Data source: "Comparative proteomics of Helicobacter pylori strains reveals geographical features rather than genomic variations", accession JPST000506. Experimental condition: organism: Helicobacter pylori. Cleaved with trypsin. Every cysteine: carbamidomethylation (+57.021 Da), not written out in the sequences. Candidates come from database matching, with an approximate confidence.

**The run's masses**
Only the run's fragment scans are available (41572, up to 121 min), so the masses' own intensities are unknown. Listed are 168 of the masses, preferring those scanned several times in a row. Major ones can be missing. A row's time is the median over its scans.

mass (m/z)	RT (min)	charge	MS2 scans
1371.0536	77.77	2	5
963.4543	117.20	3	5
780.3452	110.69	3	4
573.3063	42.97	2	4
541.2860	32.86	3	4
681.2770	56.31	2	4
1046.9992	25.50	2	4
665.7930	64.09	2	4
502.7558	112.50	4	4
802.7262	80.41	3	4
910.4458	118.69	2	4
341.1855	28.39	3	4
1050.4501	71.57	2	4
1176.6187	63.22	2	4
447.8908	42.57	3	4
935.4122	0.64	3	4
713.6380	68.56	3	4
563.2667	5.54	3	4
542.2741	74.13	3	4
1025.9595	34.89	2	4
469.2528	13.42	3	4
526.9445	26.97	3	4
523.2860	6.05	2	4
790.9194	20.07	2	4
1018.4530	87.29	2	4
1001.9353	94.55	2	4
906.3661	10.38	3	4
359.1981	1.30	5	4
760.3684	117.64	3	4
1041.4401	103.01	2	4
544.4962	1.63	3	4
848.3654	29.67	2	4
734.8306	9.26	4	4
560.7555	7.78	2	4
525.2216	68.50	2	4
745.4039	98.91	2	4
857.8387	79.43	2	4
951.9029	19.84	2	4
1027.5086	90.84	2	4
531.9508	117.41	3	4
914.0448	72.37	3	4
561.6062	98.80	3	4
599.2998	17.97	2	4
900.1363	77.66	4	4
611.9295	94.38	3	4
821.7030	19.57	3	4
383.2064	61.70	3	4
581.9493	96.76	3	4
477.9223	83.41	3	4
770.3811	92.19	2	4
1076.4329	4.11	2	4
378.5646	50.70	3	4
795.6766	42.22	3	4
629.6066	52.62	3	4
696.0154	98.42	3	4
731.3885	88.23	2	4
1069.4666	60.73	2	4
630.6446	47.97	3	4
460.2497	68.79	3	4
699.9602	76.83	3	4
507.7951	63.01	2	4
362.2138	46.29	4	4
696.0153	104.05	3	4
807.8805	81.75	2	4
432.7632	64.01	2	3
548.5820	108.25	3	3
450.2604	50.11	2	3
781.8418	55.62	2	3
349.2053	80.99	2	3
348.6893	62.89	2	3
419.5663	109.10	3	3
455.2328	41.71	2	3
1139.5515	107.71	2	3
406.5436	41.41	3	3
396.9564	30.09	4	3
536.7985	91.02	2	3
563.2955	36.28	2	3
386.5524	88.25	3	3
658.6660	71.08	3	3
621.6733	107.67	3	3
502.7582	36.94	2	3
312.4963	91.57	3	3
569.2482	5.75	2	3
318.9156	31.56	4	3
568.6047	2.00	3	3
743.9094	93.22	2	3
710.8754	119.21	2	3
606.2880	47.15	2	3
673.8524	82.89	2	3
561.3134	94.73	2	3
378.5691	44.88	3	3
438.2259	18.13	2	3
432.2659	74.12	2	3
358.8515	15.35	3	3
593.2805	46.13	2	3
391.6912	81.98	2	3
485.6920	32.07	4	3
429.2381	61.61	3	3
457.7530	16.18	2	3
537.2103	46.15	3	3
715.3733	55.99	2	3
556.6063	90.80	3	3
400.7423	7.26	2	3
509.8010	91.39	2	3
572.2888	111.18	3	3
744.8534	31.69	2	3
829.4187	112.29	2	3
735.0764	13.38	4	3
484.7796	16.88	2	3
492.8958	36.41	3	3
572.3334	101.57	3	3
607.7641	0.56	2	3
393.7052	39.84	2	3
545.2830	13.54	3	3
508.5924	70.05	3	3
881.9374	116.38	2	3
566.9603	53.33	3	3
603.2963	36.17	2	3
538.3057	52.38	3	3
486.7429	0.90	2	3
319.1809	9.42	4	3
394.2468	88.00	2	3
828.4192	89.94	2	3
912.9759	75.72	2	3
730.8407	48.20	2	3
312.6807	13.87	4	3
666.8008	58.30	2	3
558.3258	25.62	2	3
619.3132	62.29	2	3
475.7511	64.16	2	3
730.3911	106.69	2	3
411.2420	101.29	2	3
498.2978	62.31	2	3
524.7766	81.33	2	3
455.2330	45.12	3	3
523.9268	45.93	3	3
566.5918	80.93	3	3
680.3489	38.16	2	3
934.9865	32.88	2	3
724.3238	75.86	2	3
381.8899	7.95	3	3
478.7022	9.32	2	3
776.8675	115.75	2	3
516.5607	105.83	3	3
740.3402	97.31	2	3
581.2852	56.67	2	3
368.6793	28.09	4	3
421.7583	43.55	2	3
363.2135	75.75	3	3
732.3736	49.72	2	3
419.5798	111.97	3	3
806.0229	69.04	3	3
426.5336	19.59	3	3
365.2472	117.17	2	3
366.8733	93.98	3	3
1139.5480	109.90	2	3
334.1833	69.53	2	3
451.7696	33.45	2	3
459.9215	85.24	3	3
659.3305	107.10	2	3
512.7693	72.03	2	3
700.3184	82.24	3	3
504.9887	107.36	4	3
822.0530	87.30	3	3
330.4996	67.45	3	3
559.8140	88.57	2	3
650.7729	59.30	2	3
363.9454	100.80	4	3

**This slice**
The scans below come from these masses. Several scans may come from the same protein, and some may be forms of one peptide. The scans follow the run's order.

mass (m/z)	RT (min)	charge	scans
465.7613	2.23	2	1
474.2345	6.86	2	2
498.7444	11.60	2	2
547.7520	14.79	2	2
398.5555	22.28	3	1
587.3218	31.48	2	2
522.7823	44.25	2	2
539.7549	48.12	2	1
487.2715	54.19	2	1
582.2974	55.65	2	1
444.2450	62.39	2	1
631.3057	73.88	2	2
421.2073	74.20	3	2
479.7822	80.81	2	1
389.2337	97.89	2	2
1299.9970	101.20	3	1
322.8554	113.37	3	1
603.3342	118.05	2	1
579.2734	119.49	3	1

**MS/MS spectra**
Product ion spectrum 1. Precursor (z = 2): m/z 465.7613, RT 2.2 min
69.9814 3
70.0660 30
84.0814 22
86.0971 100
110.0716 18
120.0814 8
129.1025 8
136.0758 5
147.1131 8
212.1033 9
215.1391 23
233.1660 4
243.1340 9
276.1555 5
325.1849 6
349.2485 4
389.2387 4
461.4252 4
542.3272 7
Interpreted peaks: 147.1131 (y1 +K), 276.1555 (y2 +E), 389.2387 (y3 +I), 243.1340 (b2 +IE), 129.1025 (y1-H2O), 542.3272 (y5-NH3), 215.1391 (a2), 84.0814 (Imm-K-NH3), 86.0971 (Imm-L/I)
Call: IEEAVIEK (leaning)

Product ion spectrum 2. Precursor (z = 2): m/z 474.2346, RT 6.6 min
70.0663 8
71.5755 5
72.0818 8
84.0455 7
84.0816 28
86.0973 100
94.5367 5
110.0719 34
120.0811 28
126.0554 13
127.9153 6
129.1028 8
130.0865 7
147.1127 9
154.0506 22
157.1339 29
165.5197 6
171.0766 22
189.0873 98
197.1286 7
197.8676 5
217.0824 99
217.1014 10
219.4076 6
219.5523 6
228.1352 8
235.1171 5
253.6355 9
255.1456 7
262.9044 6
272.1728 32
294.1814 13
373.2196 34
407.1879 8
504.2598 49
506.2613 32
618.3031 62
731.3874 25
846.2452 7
Interpreted peaks: 272.1728 (y2 +PR), 373.2196 (y3 +T), 504.2598 (y4 +M), 618.3031 (y5 +N), 731.3874 (y6 +L), 217.0824 (b2 +SE), 255.1456 (y2-NH3), 189.0873 (a2), 228.1352 (int. LN), 70.0663 (Imm-P), 84.0455 (Imm-E-H2O), 86.0973 (Imm-L/I)
Call: SELNMTPR (confident)

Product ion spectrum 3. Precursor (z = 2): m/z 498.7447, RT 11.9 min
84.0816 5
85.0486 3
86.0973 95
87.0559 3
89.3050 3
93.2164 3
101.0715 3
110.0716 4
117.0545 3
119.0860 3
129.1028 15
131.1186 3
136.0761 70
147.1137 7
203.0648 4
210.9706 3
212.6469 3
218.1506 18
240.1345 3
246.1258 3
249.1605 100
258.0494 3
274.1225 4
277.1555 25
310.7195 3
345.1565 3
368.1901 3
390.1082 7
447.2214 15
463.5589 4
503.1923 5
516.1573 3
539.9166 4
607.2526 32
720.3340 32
Interpreted peaks: 147.1137 (y1 +K), 218.1506 (y2 +A), 447.2214 (y5 +GGD), 607.2526 (y6 +C), 720.3340 (y7 +L), 277.1555 (b2 +IY), 129.1028 (y1-H2O), 249.1605 (a2), 246.1258 (int. LC-CO), 274.1225 (int. LC), 390.1082 (int. CGGD), 84.0816 (Imm-K-NH3), 86.0973 (Imm-L/I), 136.0761 (Imm-Y)
Call: IYLCGGDAK (confident)

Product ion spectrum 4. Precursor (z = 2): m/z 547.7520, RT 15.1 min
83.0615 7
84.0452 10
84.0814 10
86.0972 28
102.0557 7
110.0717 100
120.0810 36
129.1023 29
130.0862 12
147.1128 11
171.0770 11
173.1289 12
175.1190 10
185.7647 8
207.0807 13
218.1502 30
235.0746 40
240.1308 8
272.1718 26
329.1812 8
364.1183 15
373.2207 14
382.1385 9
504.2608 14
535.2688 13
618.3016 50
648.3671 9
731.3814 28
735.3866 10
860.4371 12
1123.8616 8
Relative to scan 2, this peptide measures about 147.03 Da heavier. Recurring here: that scan's y2, y3, y4, y5 and y6. Shifted by that mass: that scan's b2 to 364.1183 (b3 here).
Interpreted peaks: 175.1190 (y1 +R), 272.1718 (y2 +P), 373.2207 (y3 +T), 504.2608 (y4 +M), 618.3016 (y5 +N), 731.3814 (y6 +L), 860.4371 (y7 +E), 235.0746 (b2 +M[Oxidation]S), 364.1183 (b3 +E), 171.0770 (b2-CH4SO), 207.0807 (a2), 84.0452 (Imm-E-H2O), 86.0972 (Imm-L/I), 102.0557 (Imm-E)
Call: M[Oxidation]SELNMTPR (confident)

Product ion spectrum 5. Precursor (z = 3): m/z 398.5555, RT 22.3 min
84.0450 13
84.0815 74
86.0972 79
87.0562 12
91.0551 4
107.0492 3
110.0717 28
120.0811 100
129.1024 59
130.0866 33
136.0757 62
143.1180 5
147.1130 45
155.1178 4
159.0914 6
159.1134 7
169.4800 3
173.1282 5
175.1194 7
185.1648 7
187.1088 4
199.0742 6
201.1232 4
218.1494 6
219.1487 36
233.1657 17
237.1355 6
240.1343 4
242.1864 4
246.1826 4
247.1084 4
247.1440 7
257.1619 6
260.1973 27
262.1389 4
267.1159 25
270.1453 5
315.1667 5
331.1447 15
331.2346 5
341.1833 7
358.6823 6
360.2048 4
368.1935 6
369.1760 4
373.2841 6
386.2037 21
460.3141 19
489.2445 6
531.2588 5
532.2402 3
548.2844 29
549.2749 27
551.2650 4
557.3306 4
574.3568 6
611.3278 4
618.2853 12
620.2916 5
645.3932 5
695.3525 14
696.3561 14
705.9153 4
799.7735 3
Interpreted peaks: 147.1130 (y1 +K), 260.1973 (y2 +L), 373.2841 (y3 +L), 460.3141 (y4 +S), 574.3568 (y5 +N), 645.3932 (y6 +A), 257.1619 (b2 +KQ), 386.2037 (b3 +E), 129.1024 (y1-H2O), 130.0866 (y1-NH3), 242.1864 (y2-H2O), 557.3306 (y5-NH3), 240.1343 (b2-NH3), 120.0811 (b2-H2O²⁺), 368.1935 (b3-H2O), 369.1760 (b3-NH3), 531.2588 (b4-H2O), 532.2402 (b4-NH3), 173.1282 (int. SL-CO), 201.1232 (int. SL), 315.1667 (int. NSL), 84.0450 (Imm-E-H2O), 84.0815 (Imm-K-NH3), 86.0972 (Imm-L/I), 87.0562 (Imm-N), 136.0757 (Imm-Y)
Call: KQEYANSLLK (confident)

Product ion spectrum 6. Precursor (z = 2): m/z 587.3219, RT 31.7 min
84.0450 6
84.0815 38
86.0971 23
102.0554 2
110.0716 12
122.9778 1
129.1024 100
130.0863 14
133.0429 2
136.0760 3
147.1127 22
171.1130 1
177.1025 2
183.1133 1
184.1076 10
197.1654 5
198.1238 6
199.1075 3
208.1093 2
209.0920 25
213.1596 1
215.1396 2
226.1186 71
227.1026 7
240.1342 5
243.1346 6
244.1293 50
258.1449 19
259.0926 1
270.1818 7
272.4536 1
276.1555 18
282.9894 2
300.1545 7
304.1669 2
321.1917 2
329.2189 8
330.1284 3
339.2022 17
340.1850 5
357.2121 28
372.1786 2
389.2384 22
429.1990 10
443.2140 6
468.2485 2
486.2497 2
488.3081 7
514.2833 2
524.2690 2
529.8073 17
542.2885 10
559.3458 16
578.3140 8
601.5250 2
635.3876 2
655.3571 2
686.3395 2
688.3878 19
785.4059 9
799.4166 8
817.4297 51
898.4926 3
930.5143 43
Interpreted peaks: 147.1127 (y1 +K), 276.1555 (y2 +E), 389.2384 (y3 +I), 488.3081 (y4 +V), 559.3458 (y5 +A), 688.3878 (y6 +E), 817.4297 (y7 +E), 930.5143 (y8 +I), 529.8073 (y9²⁺ +K), 244.1293 (b2 +DK), 357.2121 (b3 +I), 686.3395 (b6 +EEA), 785.4059 (b7 +V), 898.4926 (b8 +I), 129.1024 (y1-H2O), 130.0863 (y1-NH3), 258.1449 (y2-H2O), 799.4166 (y7-H2O), 226.1186 (b2-H2O), 227.1026 (b2-NH3), 339.2022 (b3-H2O), 340.1850 (b3-NH3), 468.2485 (b4-H2O), 329.2189 (a3), 578.3140 (p-H2O²⁺), 171.1130 (int. AV), 213.1596 (int. VI), 215.1396 (int. IE-CO), 243.1346 (int. IE), 259.0926 (int. EE), 300.1545 (int. EAV), 330.1284 (int. EEA), 372.1786 (int. IEE), 429.1990 (int. EEAV), 443.2140 (int. IEEA), 84.0450 (Imm-E-H2O), 84.0815 (Imm-K-NH3), 86.0971 (Imm-L/I), 102.0554 (Imm-E)
Call: DKIEEAVIEK (confident)

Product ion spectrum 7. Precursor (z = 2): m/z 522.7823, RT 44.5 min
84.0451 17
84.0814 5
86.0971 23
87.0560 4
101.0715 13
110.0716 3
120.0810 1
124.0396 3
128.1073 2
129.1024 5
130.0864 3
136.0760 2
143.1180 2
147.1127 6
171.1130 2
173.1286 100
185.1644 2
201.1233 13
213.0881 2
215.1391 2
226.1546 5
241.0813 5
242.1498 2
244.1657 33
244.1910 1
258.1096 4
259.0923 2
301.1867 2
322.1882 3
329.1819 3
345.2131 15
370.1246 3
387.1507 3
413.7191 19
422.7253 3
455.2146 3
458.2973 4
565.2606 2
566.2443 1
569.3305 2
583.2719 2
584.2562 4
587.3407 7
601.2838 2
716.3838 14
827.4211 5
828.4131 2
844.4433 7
Interpreted peaks: 147.1127 (y1 +K), 244.1657 (y2 +P), 345.2131 (y3 +T), 458.2973 (y4 +I), 587.3407 (y5 +E), 716.3838 (y6 +E), 844.4433 (y7 +Q), 422.7253 (y7²⁺), 201.1233 (b2 +SL), 329.1819 (b3 +Q), 129.1024 (y1-H2O), 130.0864 (y1-NH3), 226.1546 (y2-H2O), 569.3305 (y5-H2O), 827.4211 (y7-NH3), 413.7191 (y7-H2O²⁺), 173.1286 (a2), 301.1867 (a3), 215.1391 (int. IT), 241.0813 (int. EE-H2O), 242.1498 (int. LQ), 258.1096 (int. QE), 259.0923 (int. EE), 387.1507 (int. QEE), 84.0451 (Imm-E-H2O), 84.0814 (Imm-K-NH3), 86.0971 (Imm-L/I), 101.0715 (Imm-Q)
Call: SLQEEITPK (confident)

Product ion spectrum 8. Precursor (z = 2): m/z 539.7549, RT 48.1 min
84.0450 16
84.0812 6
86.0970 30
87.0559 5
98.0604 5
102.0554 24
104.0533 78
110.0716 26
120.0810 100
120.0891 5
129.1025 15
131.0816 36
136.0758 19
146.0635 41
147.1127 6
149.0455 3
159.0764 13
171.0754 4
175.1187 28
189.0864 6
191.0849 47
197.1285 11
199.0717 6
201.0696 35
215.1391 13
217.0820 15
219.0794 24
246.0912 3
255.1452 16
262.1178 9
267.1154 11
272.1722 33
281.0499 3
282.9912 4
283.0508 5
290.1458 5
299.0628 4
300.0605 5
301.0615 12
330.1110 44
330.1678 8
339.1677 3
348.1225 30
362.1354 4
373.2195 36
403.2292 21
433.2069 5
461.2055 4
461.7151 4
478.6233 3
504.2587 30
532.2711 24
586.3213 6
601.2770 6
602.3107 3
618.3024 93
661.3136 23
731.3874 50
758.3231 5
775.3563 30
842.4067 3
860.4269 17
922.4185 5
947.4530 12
Relative to scan 4, this peptide measures about 15.99 Da lighter. Recurring here: scan 4's y1, y2, y3, y4, y5, y6 and y7. Shifted by that mass: that scan's b2 to 219.0794, b3 to 348.1225.
Interpreted peaks: 175.1187 (y1 +R), 272.1722 (y2 +P), 373.2195 (y3 +T), 504.2587 (y4 +M), 618.3024 (y5 +N), 731.3874 (y6 +L), 860.4269 (y7 +E), 947.4530 (y8 +S), 219.0794 (b2 +MS), 348.1225 (b3 +E), 461.2055 (b4 +L), 255.1452 (y2-NH3), 601.2770 (y5-NH3), 201.0696 (b2-H2O), 330.1110 (b3-H2O), 191.0849 (a2), 189.0864 (int. SE-CO), 199.0717 (int. SE-H2O), 217.0820 (int. SE), 246.0912 (int. NM), 330.1678 (int. SEL), 84.0450 (Imm-E-H2O), 86.0970 (Imm-L/I), 87.0559 (Imm-N), 102.0554 (Imm-E), 104.0533 (Imm-M)
Call: MSELNMTPR (confident)
Probably mixed in: SAFNEELDR, charge 2, m/z 540.75; its peaks: 159.0764 (b2), 290.1458 (y2), 403.2292 (y3), 532.2711 (y4), 661.3136 (y5), 775.3563 (y6)

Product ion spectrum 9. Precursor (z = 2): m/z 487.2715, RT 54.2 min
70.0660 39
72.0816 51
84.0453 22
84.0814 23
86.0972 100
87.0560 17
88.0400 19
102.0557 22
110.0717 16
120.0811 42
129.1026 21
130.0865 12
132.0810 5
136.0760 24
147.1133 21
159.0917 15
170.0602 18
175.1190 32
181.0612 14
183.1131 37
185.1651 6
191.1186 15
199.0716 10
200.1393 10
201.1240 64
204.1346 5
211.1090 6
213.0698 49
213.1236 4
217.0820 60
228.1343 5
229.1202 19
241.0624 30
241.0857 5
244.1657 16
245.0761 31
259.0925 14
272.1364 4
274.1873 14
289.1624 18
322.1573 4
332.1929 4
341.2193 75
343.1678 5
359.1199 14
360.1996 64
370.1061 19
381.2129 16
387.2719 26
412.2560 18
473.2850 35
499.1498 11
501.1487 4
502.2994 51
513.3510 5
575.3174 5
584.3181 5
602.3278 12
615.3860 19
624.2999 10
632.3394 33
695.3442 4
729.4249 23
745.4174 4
Interpreted peaks: 147.1133 (y1 +K), 244.1657 (y2 +P), 341.2193 (y3 +P), 412.2560 (y4 +A), 575.3174 (y5 +Y), 632.3394 (y6 +G), 745.4174 (y7 +L), 229.1202 (b2 +EV), 129.1026 (y1-H2O), 130.0865 (y1-NH3), 211.1090 (b2-H2O), 381.2129 (b4-H2O), 102.0557 (a1), 201.1240 (a2), 70.0660 (Imm-P), 72.0816 (Imm-V), 84.0453 (Imm-E-H2O), 84.0814 (Imm-K-NH3), 86.0972 (Imm-L/I), 136.0760 (Imm-Y)
Call: EVLGYAPPK (confident)
Probably mixed in: DENIDIVR, charge 2, m/z 487.25; its peaks: 175.1190 (y1), 245.0761 (b2), 274.1873 (y2), 359.1199 (b3), 387.2719 (y3), 502.2994 (y4), 615.3860 (y5), 729.4249 (y6)

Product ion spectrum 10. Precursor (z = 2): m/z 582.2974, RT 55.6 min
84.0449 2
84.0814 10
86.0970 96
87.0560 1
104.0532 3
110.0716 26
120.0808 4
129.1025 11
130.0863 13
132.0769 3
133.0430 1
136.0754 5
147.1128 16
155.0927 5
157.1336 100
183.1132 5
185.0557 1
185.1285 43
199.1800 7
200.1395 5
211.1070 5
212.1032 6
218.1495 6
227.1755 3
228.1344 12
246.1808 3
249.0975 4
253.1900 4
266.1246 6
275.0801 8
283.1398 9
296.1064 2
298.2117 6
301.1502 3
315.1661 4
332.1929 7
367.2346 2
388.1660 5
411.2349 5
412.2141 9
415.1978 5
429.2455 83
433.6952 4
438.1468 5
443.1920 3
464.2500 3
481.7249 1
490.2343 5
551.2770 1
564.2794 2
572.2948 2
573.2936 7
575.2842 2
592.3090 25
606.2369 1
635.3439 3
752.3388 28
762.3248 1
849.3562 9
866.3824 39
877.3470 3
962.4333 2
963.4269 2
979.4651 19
Interpreted peaks: 147.1128 (y1 +K), 218.1495 (y2 +A), 332.1929 (y3 +N), 429.2455 (y4 +P), 592.3090 (y5 +Y), 752.3388 (y6 +C), 866.3824 (y7 +N), 433.6952 (y7²⁺), 979.4651 (y8 +L), 490.2343 (y8²⁺), 185.1285 (b2 +AL), 298.2117 (b3 +L), 129.1025 (y1-H2O), 130.0863 (y1-NH3), 200.1395 (y2-H2O), 315.1661 (y3-NH3), 411.2349 (y4-H2O), 575.2842 (y5-NH3), 849.3562 (y7-NH3), 962.4333 (y8-NH3), 481.7249 (y8-NH3²⁺), 157.1336 (a2), 573.2936 (p-H2O²⁺), 199.1800 (int. LL-CO), 212.1032 (int. PN), 227.1755 (int. LL), 228.1344 (int. LN), 275.0801 (int. NC), 283.1398 (int. PNA), 388.1660 (int. LNC), 438.1468 (int. NCY), 84.0814 (Imm-K-NH3), 86.0970 (Imm-L/I), 87.0560 (Imm-N), 133.0430 (Imm-C(cam)), 136.0754 (Imm-Y)
Call: ALLNCYPNAK (confident)

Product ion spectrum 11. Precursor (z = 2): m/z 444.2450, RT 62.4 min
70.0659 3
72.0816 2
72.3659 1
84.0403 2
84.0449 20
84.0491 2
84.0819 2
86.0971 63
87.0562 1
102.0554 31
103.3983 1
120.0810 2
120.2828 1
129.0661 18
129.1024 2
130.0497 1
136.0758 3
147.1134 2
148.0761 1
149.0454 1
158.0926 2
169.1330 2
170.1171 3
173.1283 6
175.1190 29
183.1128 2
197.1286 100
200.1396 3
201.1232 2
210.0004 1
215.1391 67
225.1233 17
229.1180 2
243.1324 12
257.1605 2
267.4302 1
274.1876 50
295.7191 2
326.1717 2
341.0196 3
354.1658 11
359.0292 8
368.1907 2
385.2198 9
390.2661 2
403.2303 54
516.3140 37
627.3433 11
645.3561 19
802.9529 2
Interpreted peaks: 175.1190 (y1 +R), 274.1876 (y2 +V), 403.2303 (y3 +E), 516.3140 (y4 +I), 645.3561 (y5 +E), 243.1324 (b2 +EI), 158.0926 (y1-NH3), 257.1605 (y2-NH3), 385.2198 (y3-H2O), 627.3433 (y5-H2O), 225.1233 (b2-H2O), 354.1658 (b3-H2O), 102.0554 (a1), 215.1391 (a2), 201.1232 (int. EV-CO), 229.1180 (int. EV), 72.0816 (Imm-V), 84.0449 (Imm-E-H2O), 86.0971 (Imm-L/I)
Call: EIEIEVR (confident)

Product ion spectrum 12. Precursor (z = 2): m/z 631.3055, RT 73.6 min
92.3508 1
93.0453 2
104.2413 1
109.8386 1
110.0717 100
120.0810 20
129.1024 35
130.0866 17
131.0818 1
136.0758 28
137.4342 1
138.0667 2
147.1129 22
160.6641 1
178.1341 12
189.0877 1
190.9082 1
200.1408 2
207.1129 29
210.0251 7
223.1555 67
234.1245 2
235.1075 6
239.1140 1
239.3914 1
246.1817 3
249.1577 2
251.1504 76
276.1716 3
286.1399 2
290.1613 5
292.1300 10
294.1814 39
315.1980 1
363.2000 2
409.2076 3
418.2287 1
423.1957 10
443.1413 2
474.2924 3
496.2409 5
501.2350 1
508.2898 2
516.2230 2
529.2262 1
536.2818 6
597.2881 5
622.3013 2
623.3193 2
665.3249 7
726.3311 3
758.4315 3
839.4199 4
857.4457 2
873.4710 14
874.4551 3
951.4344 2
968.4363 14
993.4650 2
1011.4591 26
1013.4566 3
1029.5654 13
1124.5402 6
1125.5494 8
Interpreted peaks: 147.1129 (y1 +K), 294.1814 (y2 +F), 409.2076 (y3 +D), 496.2409 (y4 +S), 597.2881 (y5 +T), 726.3311 (y6 +E), 839.4199 (y7 +I), 1011.4591 (y9 +GD), 1124.5402 (y10 +L), 251.1504 (b2 +HL), 423.1957 (b4 +GD), 536.2818 (b5 +I), 665.3249 (b6 +E), 968.4363 (b9 +TSD), 129.1024 (y1-H2O), 130.0866 (y1-NH3), 276.1716 (y2-H2O), 290.1613 (b3-H2O), 223.1555 (a2), 508.2898 (a5), 622.3013 (p-H2O²⁺), 189.0877 (int. TS), 286.1399 (int. LGD), 110.0717 (Imm-H), 120.0810 (Imm-F), 1125.5494 (y10 13C)
Call: HLGDIETSDFK (confident)

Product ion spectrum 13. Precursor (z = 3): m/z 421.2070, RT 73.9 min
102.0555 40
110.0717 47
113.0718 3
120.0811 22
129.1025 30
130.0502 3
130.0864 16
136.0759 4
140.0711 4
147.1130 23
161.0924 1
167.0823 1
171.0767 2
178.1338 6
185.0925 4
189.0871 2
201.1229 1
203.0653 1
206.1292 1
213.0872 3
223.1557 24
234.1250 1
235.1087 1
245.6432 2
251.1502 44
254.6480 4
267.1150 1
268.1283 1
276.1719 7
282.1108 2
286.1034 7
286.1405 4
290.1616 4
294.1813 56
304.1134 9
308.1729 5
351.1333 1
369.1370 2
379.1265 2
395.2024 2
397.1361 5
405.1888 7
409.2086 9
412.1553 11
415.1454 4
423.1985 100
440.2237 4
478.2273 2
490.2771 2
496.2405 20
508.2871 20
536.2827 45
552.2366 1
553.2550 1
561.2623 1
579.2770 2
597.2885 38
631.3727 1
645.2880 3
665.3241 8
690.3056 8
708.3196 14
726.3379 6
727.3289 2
Same neutral mass as scan 12, in a different charge state and at about the same time. Shared peaks include that scan's b5, b6, y1, y2, y3, y4, y5 and y6.
Interpreted peaks: 147.1130 (y1 +K), 294.1813 (y2 +F), 409.2086 (y3 +D), 496.2405 (y4 +S), 597.2885 (y5 +T), 726.3379 (y6 +E), 251.1502 (b2 +HL), 308.1729 (b3 +G), 423.1985 (b4 +D), 536.2827 (b5 +I), 665.3241 (b6 +E), 129.1025 (y1-H2O), 130.0864 (y1-NH3), 276.1719 (y2-H2O), 478.2273 (y4-H2O), 579.2770 (y5-H2O), 708.3196 (y6-H2O), 290.1616 (b3-H2O), 405.1888 (b4-H2O), 223.1557 (a2), 395.2024 (a4), 508.2871 (a5), 161.0924 (int. TS-CO), 171.0767 (int. TS-H2O), 189.0871 (int. TS), 203.0653 (int. SD), 286.1034 (int. TSD-H2O), 286.1405 (int. LGD), 304.1134 (int. TSD), 102.0555 (Imm-E), 110.0717 (Imm-H), 120.0811 (Imm-F)
Call: HLGDIETSDFK (confident)

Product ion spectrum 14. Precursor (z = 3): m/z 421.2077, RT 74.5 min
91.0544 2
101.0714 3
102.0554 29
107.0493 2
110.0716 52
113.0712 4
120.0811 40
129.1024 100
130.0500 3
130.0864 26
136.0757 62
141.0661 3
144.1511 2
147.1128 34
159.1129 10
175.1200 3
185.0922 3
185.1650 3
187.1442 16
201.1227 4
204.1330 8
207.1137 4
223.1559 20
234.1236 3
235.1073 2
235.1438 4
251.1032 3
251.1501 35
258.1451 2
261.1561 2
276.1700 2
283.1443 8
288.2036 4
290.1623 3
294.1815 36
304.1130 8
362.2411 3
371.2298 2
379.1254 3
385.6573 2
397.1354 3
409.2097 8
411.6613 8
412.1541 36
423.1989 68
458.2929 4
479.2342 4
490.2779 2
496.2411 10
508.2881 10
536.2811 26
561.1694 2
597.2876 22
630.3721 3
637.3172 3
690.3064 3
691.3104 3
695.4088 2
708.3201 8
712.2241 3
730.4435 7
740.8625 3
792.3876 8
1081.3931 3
Same precursor as scan 13. The peaks in common include that scan's b2, b4, b5, y1, y2, y3, y4 and y5.
Interpreted peaks: 147.1128 (y1 +K), 294.1815 (y2 +F), 409.2097 (y3 +D), 496.2411 (y4 +S), 597.2876 (y5 +T), 251.1501 (b2 +HL), 423.1989 (b4 +GD), 536.2811 (b5 +I), 129.1024 (y1-H2O), 130.0864 (y1-NH3), 276.1700 (y2-H2O), 708.3201 (y6-H2O), 290.1623 (b3-H2O), 223.1559 (a2), 508.2881 (a5), 304.1130 (int. TSD), 102.0554 (Imm-E), 110.0716 (Imm-H), 120.0811 (Imm-F)
Call: HLGDIETSDFK (confident)

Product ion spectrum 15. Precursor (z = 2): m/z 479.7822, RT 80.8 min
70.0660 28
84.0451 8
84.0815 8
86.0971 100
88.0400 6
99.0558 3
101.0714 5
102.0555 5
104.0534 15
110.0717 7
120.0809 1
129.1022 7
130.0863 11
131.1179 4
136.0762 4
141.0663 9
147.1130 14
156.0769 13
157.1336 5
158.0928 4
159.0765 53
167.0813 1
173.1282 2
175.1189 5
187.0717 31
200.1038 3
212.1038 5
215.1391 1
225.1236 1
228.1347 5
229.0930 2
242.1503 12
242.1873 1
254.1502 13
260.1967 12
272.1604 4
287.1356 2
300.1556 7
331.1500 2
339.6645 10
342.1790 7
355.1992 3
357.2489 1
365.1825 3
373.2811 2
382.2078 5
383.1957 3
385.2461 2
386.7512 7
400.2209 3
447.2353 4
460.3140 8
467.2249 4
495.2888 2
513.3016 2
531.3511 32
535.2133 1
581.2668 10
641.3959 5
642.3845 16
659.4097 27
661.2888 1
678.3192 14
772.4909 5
Interpreted peaks: 147.1130 (y1 +K), 260.1967 (y2 +I), 373.2811 (y3 +I), 460.3140 (y4 +S), 531.3511 (y5 +A), 659.4097 (y6 +Q), 772.4909 (y7 +L), 386.7512 (y7²⁺), 187.0717 (b2 +DA), 300.1556 (b3 +L), 129.1022 (y1-H2O), 130.0863 (y1-NH3), 242.1873 (y2-H2O), 641.3959 (y6-H2O), 642.3845 (y6-NH3), 88.0400 (a1), 159.0765 (a2), 272.1604 (a3), 200.1038 (int. QA), 242.1503 (int. LQ), 287.1356 (int. QAS), 385.2461 (int. ASII), 400.2209 (int. LQAS), 84.0451 (Imm-Q-NH3), 84.0815 (Imm-K-NH3), 86.0971 (Imm-L/I), 101.0714 (Imm-Q)
Call: DALQASIIK (confident)
Probably mixed in: INNLSSMPNYER, charge 3, m/z 479.90; its peaks: 175.1189 (y1), 228.1347 (b2), 342.1790 (b3), 467.2249 (y3), 581.2668 (y4), 678.3192 (y5)

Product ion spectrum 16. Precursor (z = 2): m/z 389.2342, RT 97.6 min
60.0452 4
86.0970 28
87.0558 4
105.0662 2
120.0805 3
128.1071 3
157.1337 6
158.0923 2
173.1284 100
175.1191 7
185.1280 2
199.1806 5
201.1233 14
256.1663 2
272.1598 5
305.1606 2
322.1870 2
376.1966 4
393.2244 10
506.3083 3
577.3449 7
Interpreted peaks: 175.1191 (y1 +R), 322.1870 (y2 +F), 393.2244 (y3 +A), 506.3083 (y4 +I), 577.3449 (y5 +A), 201.1233 (b2 +SI), 272.1598 (b3 +A), 158.0923 (y1-NH3), 305.1606 (y2-NH3), 376.1966 (y3-NH3), 60.0452 (a1), 173.1284 (a2), 157.1337 (int. IA-CO), 185.1280 (int. IA), 256.1663 (int. AIA), 86.0970 (Imm-L/I), 120.0805 (Imm-F)
Call: SIAIAFR (confident)

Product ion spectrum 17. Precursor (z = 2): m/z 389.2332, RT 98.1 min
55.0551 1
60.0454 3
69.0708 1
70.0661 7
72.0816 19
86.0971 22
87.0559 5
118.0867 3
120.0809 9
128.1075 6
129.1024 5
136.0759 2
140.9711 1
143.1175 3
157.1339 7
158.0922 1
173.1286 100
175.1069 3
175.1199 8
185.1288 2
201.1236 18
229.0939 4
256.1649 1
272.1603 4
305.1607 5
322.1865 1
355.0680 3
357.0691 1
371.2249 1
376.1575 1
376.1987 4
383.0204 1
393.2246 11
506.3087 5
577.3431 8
Same precursor as scan 16. Recurring here: scan 16's b2, b3, y1, y2, y3, y4 and y5.
Interpreted peaks: 175.1199 (y1 +R), 322.1865 (y2 +F), 393.2246 (y3 +A), 506.3087 (y4 +I), 577.3431 (y5 +A), 201.1236 (b2 +SI), 272.1603 (b3 +A), 158.0922 (y1-NH3), 305.1607 (y2-NH3), 376.1987 (y3-NH3), 60.0454 (a1), 173.1286 (a2), 157.1339 (int. IA-CO), 185.1288 (int. IA), 256.1649 (int. AIA), 86.0971 (Imm-L/I), 120.0809 (Imm-F)
Call: SIAIAFR (confident)

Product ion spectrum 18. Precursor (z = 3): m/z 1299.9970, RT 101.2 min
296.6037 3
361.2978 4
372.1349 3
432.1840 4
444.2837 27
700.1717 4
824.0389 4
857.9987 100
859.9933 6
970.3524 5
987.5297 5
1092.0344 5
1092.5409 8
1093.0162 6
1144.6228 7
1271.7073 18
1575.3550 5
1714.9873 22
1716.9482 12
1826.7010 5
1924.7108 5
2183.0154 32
Interpreted peaks: nothing assigned
Call: no reliable match

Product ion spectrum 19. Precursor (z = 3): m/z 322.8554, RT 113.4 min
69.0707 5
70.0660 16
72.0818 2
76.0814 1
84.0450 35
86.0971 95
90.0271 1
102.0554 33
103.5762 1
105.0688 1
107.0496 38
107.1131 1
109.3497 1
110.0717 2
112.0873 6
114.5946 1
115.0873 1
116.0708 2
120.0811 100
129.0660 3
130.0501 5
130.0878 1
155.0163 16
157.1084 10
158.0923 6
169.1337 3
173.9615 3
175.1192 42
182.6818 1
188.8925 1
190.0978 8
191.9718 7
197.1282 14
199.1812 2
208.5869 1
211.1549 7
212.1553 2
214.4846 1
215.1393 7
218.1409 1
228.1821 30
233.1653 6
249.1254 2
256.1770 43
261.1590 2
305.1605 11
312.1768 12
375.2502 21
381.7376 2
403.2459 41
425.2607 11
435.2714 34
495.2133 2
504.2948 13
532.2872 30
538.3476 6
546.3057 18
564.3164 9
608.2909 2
Interpreted peaks: 175.1192 (y1 +R), 435.2714 (y3 +IF), 218.1409 (y3²⁺), 564.3164 (y4 +E), 256.1770 (b2 +RV), 403.2459 (b3 +F), 532.2872 (b4 +E), 157.1084 (y1-H2O), 158.0923 (y1-NH3), 305.1605 (y2-NH3), 546.3057 (y4-H2O), 120.0811 (b2-NH3²⁺), 228.1821 (a2), 375.2502 (a3), 504.2948 (a4), 233.1653 (int. IF-CO), 261.1590 (int. IF), 72.0818 (Imm-V), 84.0450 (Imm-E-H2O), 86.0971 (Imm-L/I), 102.0554 (Imm-E), 112.0873 (Imm-R-NH3)
Call: RVFEIFR (fairly confident)

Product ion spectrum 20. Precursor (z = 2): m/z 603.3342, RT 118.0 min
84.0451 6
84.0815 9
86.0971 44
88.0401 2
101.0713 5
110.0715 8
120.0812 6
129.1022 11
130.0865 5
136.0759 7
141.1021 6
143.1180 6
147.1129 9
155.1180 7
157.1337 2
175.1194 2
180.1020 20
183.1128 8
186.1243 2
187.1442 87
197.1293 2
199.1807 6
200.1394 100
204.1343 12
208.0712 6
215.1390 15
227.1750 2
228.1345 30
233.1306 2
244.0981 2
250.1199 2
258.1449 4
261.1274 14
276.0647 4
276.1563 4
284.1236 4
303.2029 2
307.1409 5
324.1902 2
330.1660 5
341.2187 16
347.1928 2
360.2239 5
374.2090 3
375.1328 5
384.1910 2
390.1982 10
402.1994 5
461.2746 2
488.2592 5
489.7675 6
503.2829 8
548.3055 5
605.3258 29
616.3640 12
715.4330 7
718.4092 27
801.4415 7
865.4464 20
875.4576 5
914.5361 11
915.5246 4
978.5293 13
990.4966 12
Interpreted peaks: 147.1129 (y1 +K), 204.1343 (y2 +G), 303.2029 (y3 +V), 360.2239 (y4 +G), 461.2746 (y5 +T), 548.3055 (y6 +S), 605.3258 (y7 +G), 718.4092 (y8 +I), 865.4464 (y9 +M[Oxidation]), 978.5293 (y10 +L), 489.7675 (y10²⁺), 228.1345 (b2 +NI), 341.2187 (b3 +L), 488.2592 (b4 +M[Oxidation]), 129.1022 (y1-H2O), 130.0865 (y1-NH3), 186.1243 (y2-H2O), 801.4415 (y9-CH4SO), 914.5361 (y10-CH4SO), 324.1902 (b3-NH3), 200.1394 (a2), 199.1807 (int. IL-CO), 227.1750 (int. IL), 233.1306 (int. LM[Oxidation]-CO), 258.1449 (int. IGS), 261.1274 (int. LM[Oxidation]), 374.2090 (int. ILM[Oxidation]), 84.0815 (Imm-K-NH3), 86.0971 (Imm-L/I)
Call: NILM[Oxidation]IGSTGVGK (confident)
Probably mixed in: TLDCVLLNEK, charge 2, m/z 602.82; its peaks: 215.1390 (b2), 276.1563 (y2), 330.1660 (b3), 390.1982 (y3), 503.2829 (y4), 616.3640 (y5), 715.4330 (y6), 990.4966 (y8)

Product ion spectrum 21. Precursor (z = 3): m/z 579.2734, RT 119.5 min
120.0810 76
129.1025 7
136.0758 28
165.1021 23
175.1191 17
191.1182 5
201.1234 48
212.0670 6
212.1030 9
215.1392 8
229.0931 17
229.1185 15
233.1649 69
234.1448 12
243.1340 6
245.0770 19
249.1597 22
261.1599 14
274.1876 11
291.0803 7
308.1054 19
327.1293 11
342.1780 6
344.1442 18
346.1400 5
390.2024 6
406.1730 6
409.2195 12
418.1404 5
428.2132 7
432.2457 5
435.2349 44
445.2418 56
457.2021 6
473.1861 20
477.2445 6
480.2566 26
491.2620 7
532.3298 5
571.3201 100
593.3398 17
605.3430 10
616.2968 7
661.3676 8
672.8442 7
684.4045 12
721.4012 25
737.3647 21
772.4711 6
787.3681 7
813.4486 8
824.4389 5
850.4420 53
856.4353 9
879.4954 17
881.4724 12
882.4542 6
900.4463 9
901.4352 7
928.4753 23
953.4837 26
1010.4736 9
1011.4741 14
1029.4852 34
Interpreted peaks: nothing assigned
Call: unassigned

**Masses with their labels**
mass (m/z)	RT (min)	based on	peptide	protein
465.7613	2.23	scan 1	IEEAVIEK (uncertain)	hslU, if the peptide is right
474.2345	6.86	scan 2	SELNMTPR	a variant or close relative of hslU
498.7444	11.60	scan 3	IYLCGGDAK	coaX
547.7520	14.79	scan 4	M[Oxidation]SELNMTPR	a variant or close relative of hslU
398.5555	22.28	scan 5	KQEYANSLLK	hslU
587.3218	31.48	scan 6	DKIEEAVIEK	hslU
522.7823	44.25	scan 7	SLQEEITPK	hslU
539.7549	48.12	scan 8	MSELNMTPR	a variant or close relative of hslU
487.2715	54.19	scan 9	EVLGYAPPK	jhp_1168 (or a close relative)
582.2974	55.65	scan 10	ALLNCYPNAK	coaX
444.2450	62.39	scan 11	EIEIEVR	hslU
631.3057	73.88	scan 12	HLGDIETSDFK	Uncharacterized protein (A0A438Y1N4)
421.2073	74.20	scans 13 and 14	HLGDIETSDFK	Uncharacterized protein (A0A438Y1N4)
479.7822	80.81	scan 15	DALQASIIK	Uncharacterized protein (A0A438Y1N4)
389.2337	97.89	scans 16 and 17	SIAIAFR	hslU
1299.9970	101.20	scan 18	unassigned	-
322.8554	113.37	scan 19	RVFEIFR	jhp_1168 (or a close relative)
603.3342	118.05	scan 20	NILM[Oxidation]IGSTGVGK	hslU
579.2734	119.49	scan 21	unassigned	-

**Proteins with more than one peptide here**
- Scans 2, 4, 5, 6, 7, 8, 11, 16, 17 and 20: 8 peptides of ATP-dependent protease ATPase subunit HslU (hslU, O25254) or of its close relatives. Scan 1 may belong here too.
- Scans 3 and 10: 2 peptides of Type III pantothenate kinase (coaX, Q9ZKY6). These scans cover residues 60-69 and 182-190 of its 223 residues.
- Scans 9 and 19: 2 peptides of Protein jhp_1168 (jhp_1168, Q9ZJY0). These scans cover residues 279-287 and 307-313 of its 340 residues. Each could also come from a close relative.
- Scans 12, 13, 14 and 15: 2 peptides of Uncharacterized protein (EC518_00220, A0A438Y1N4). These scans cover residues 10-20 and 68-76 of its 173 residues.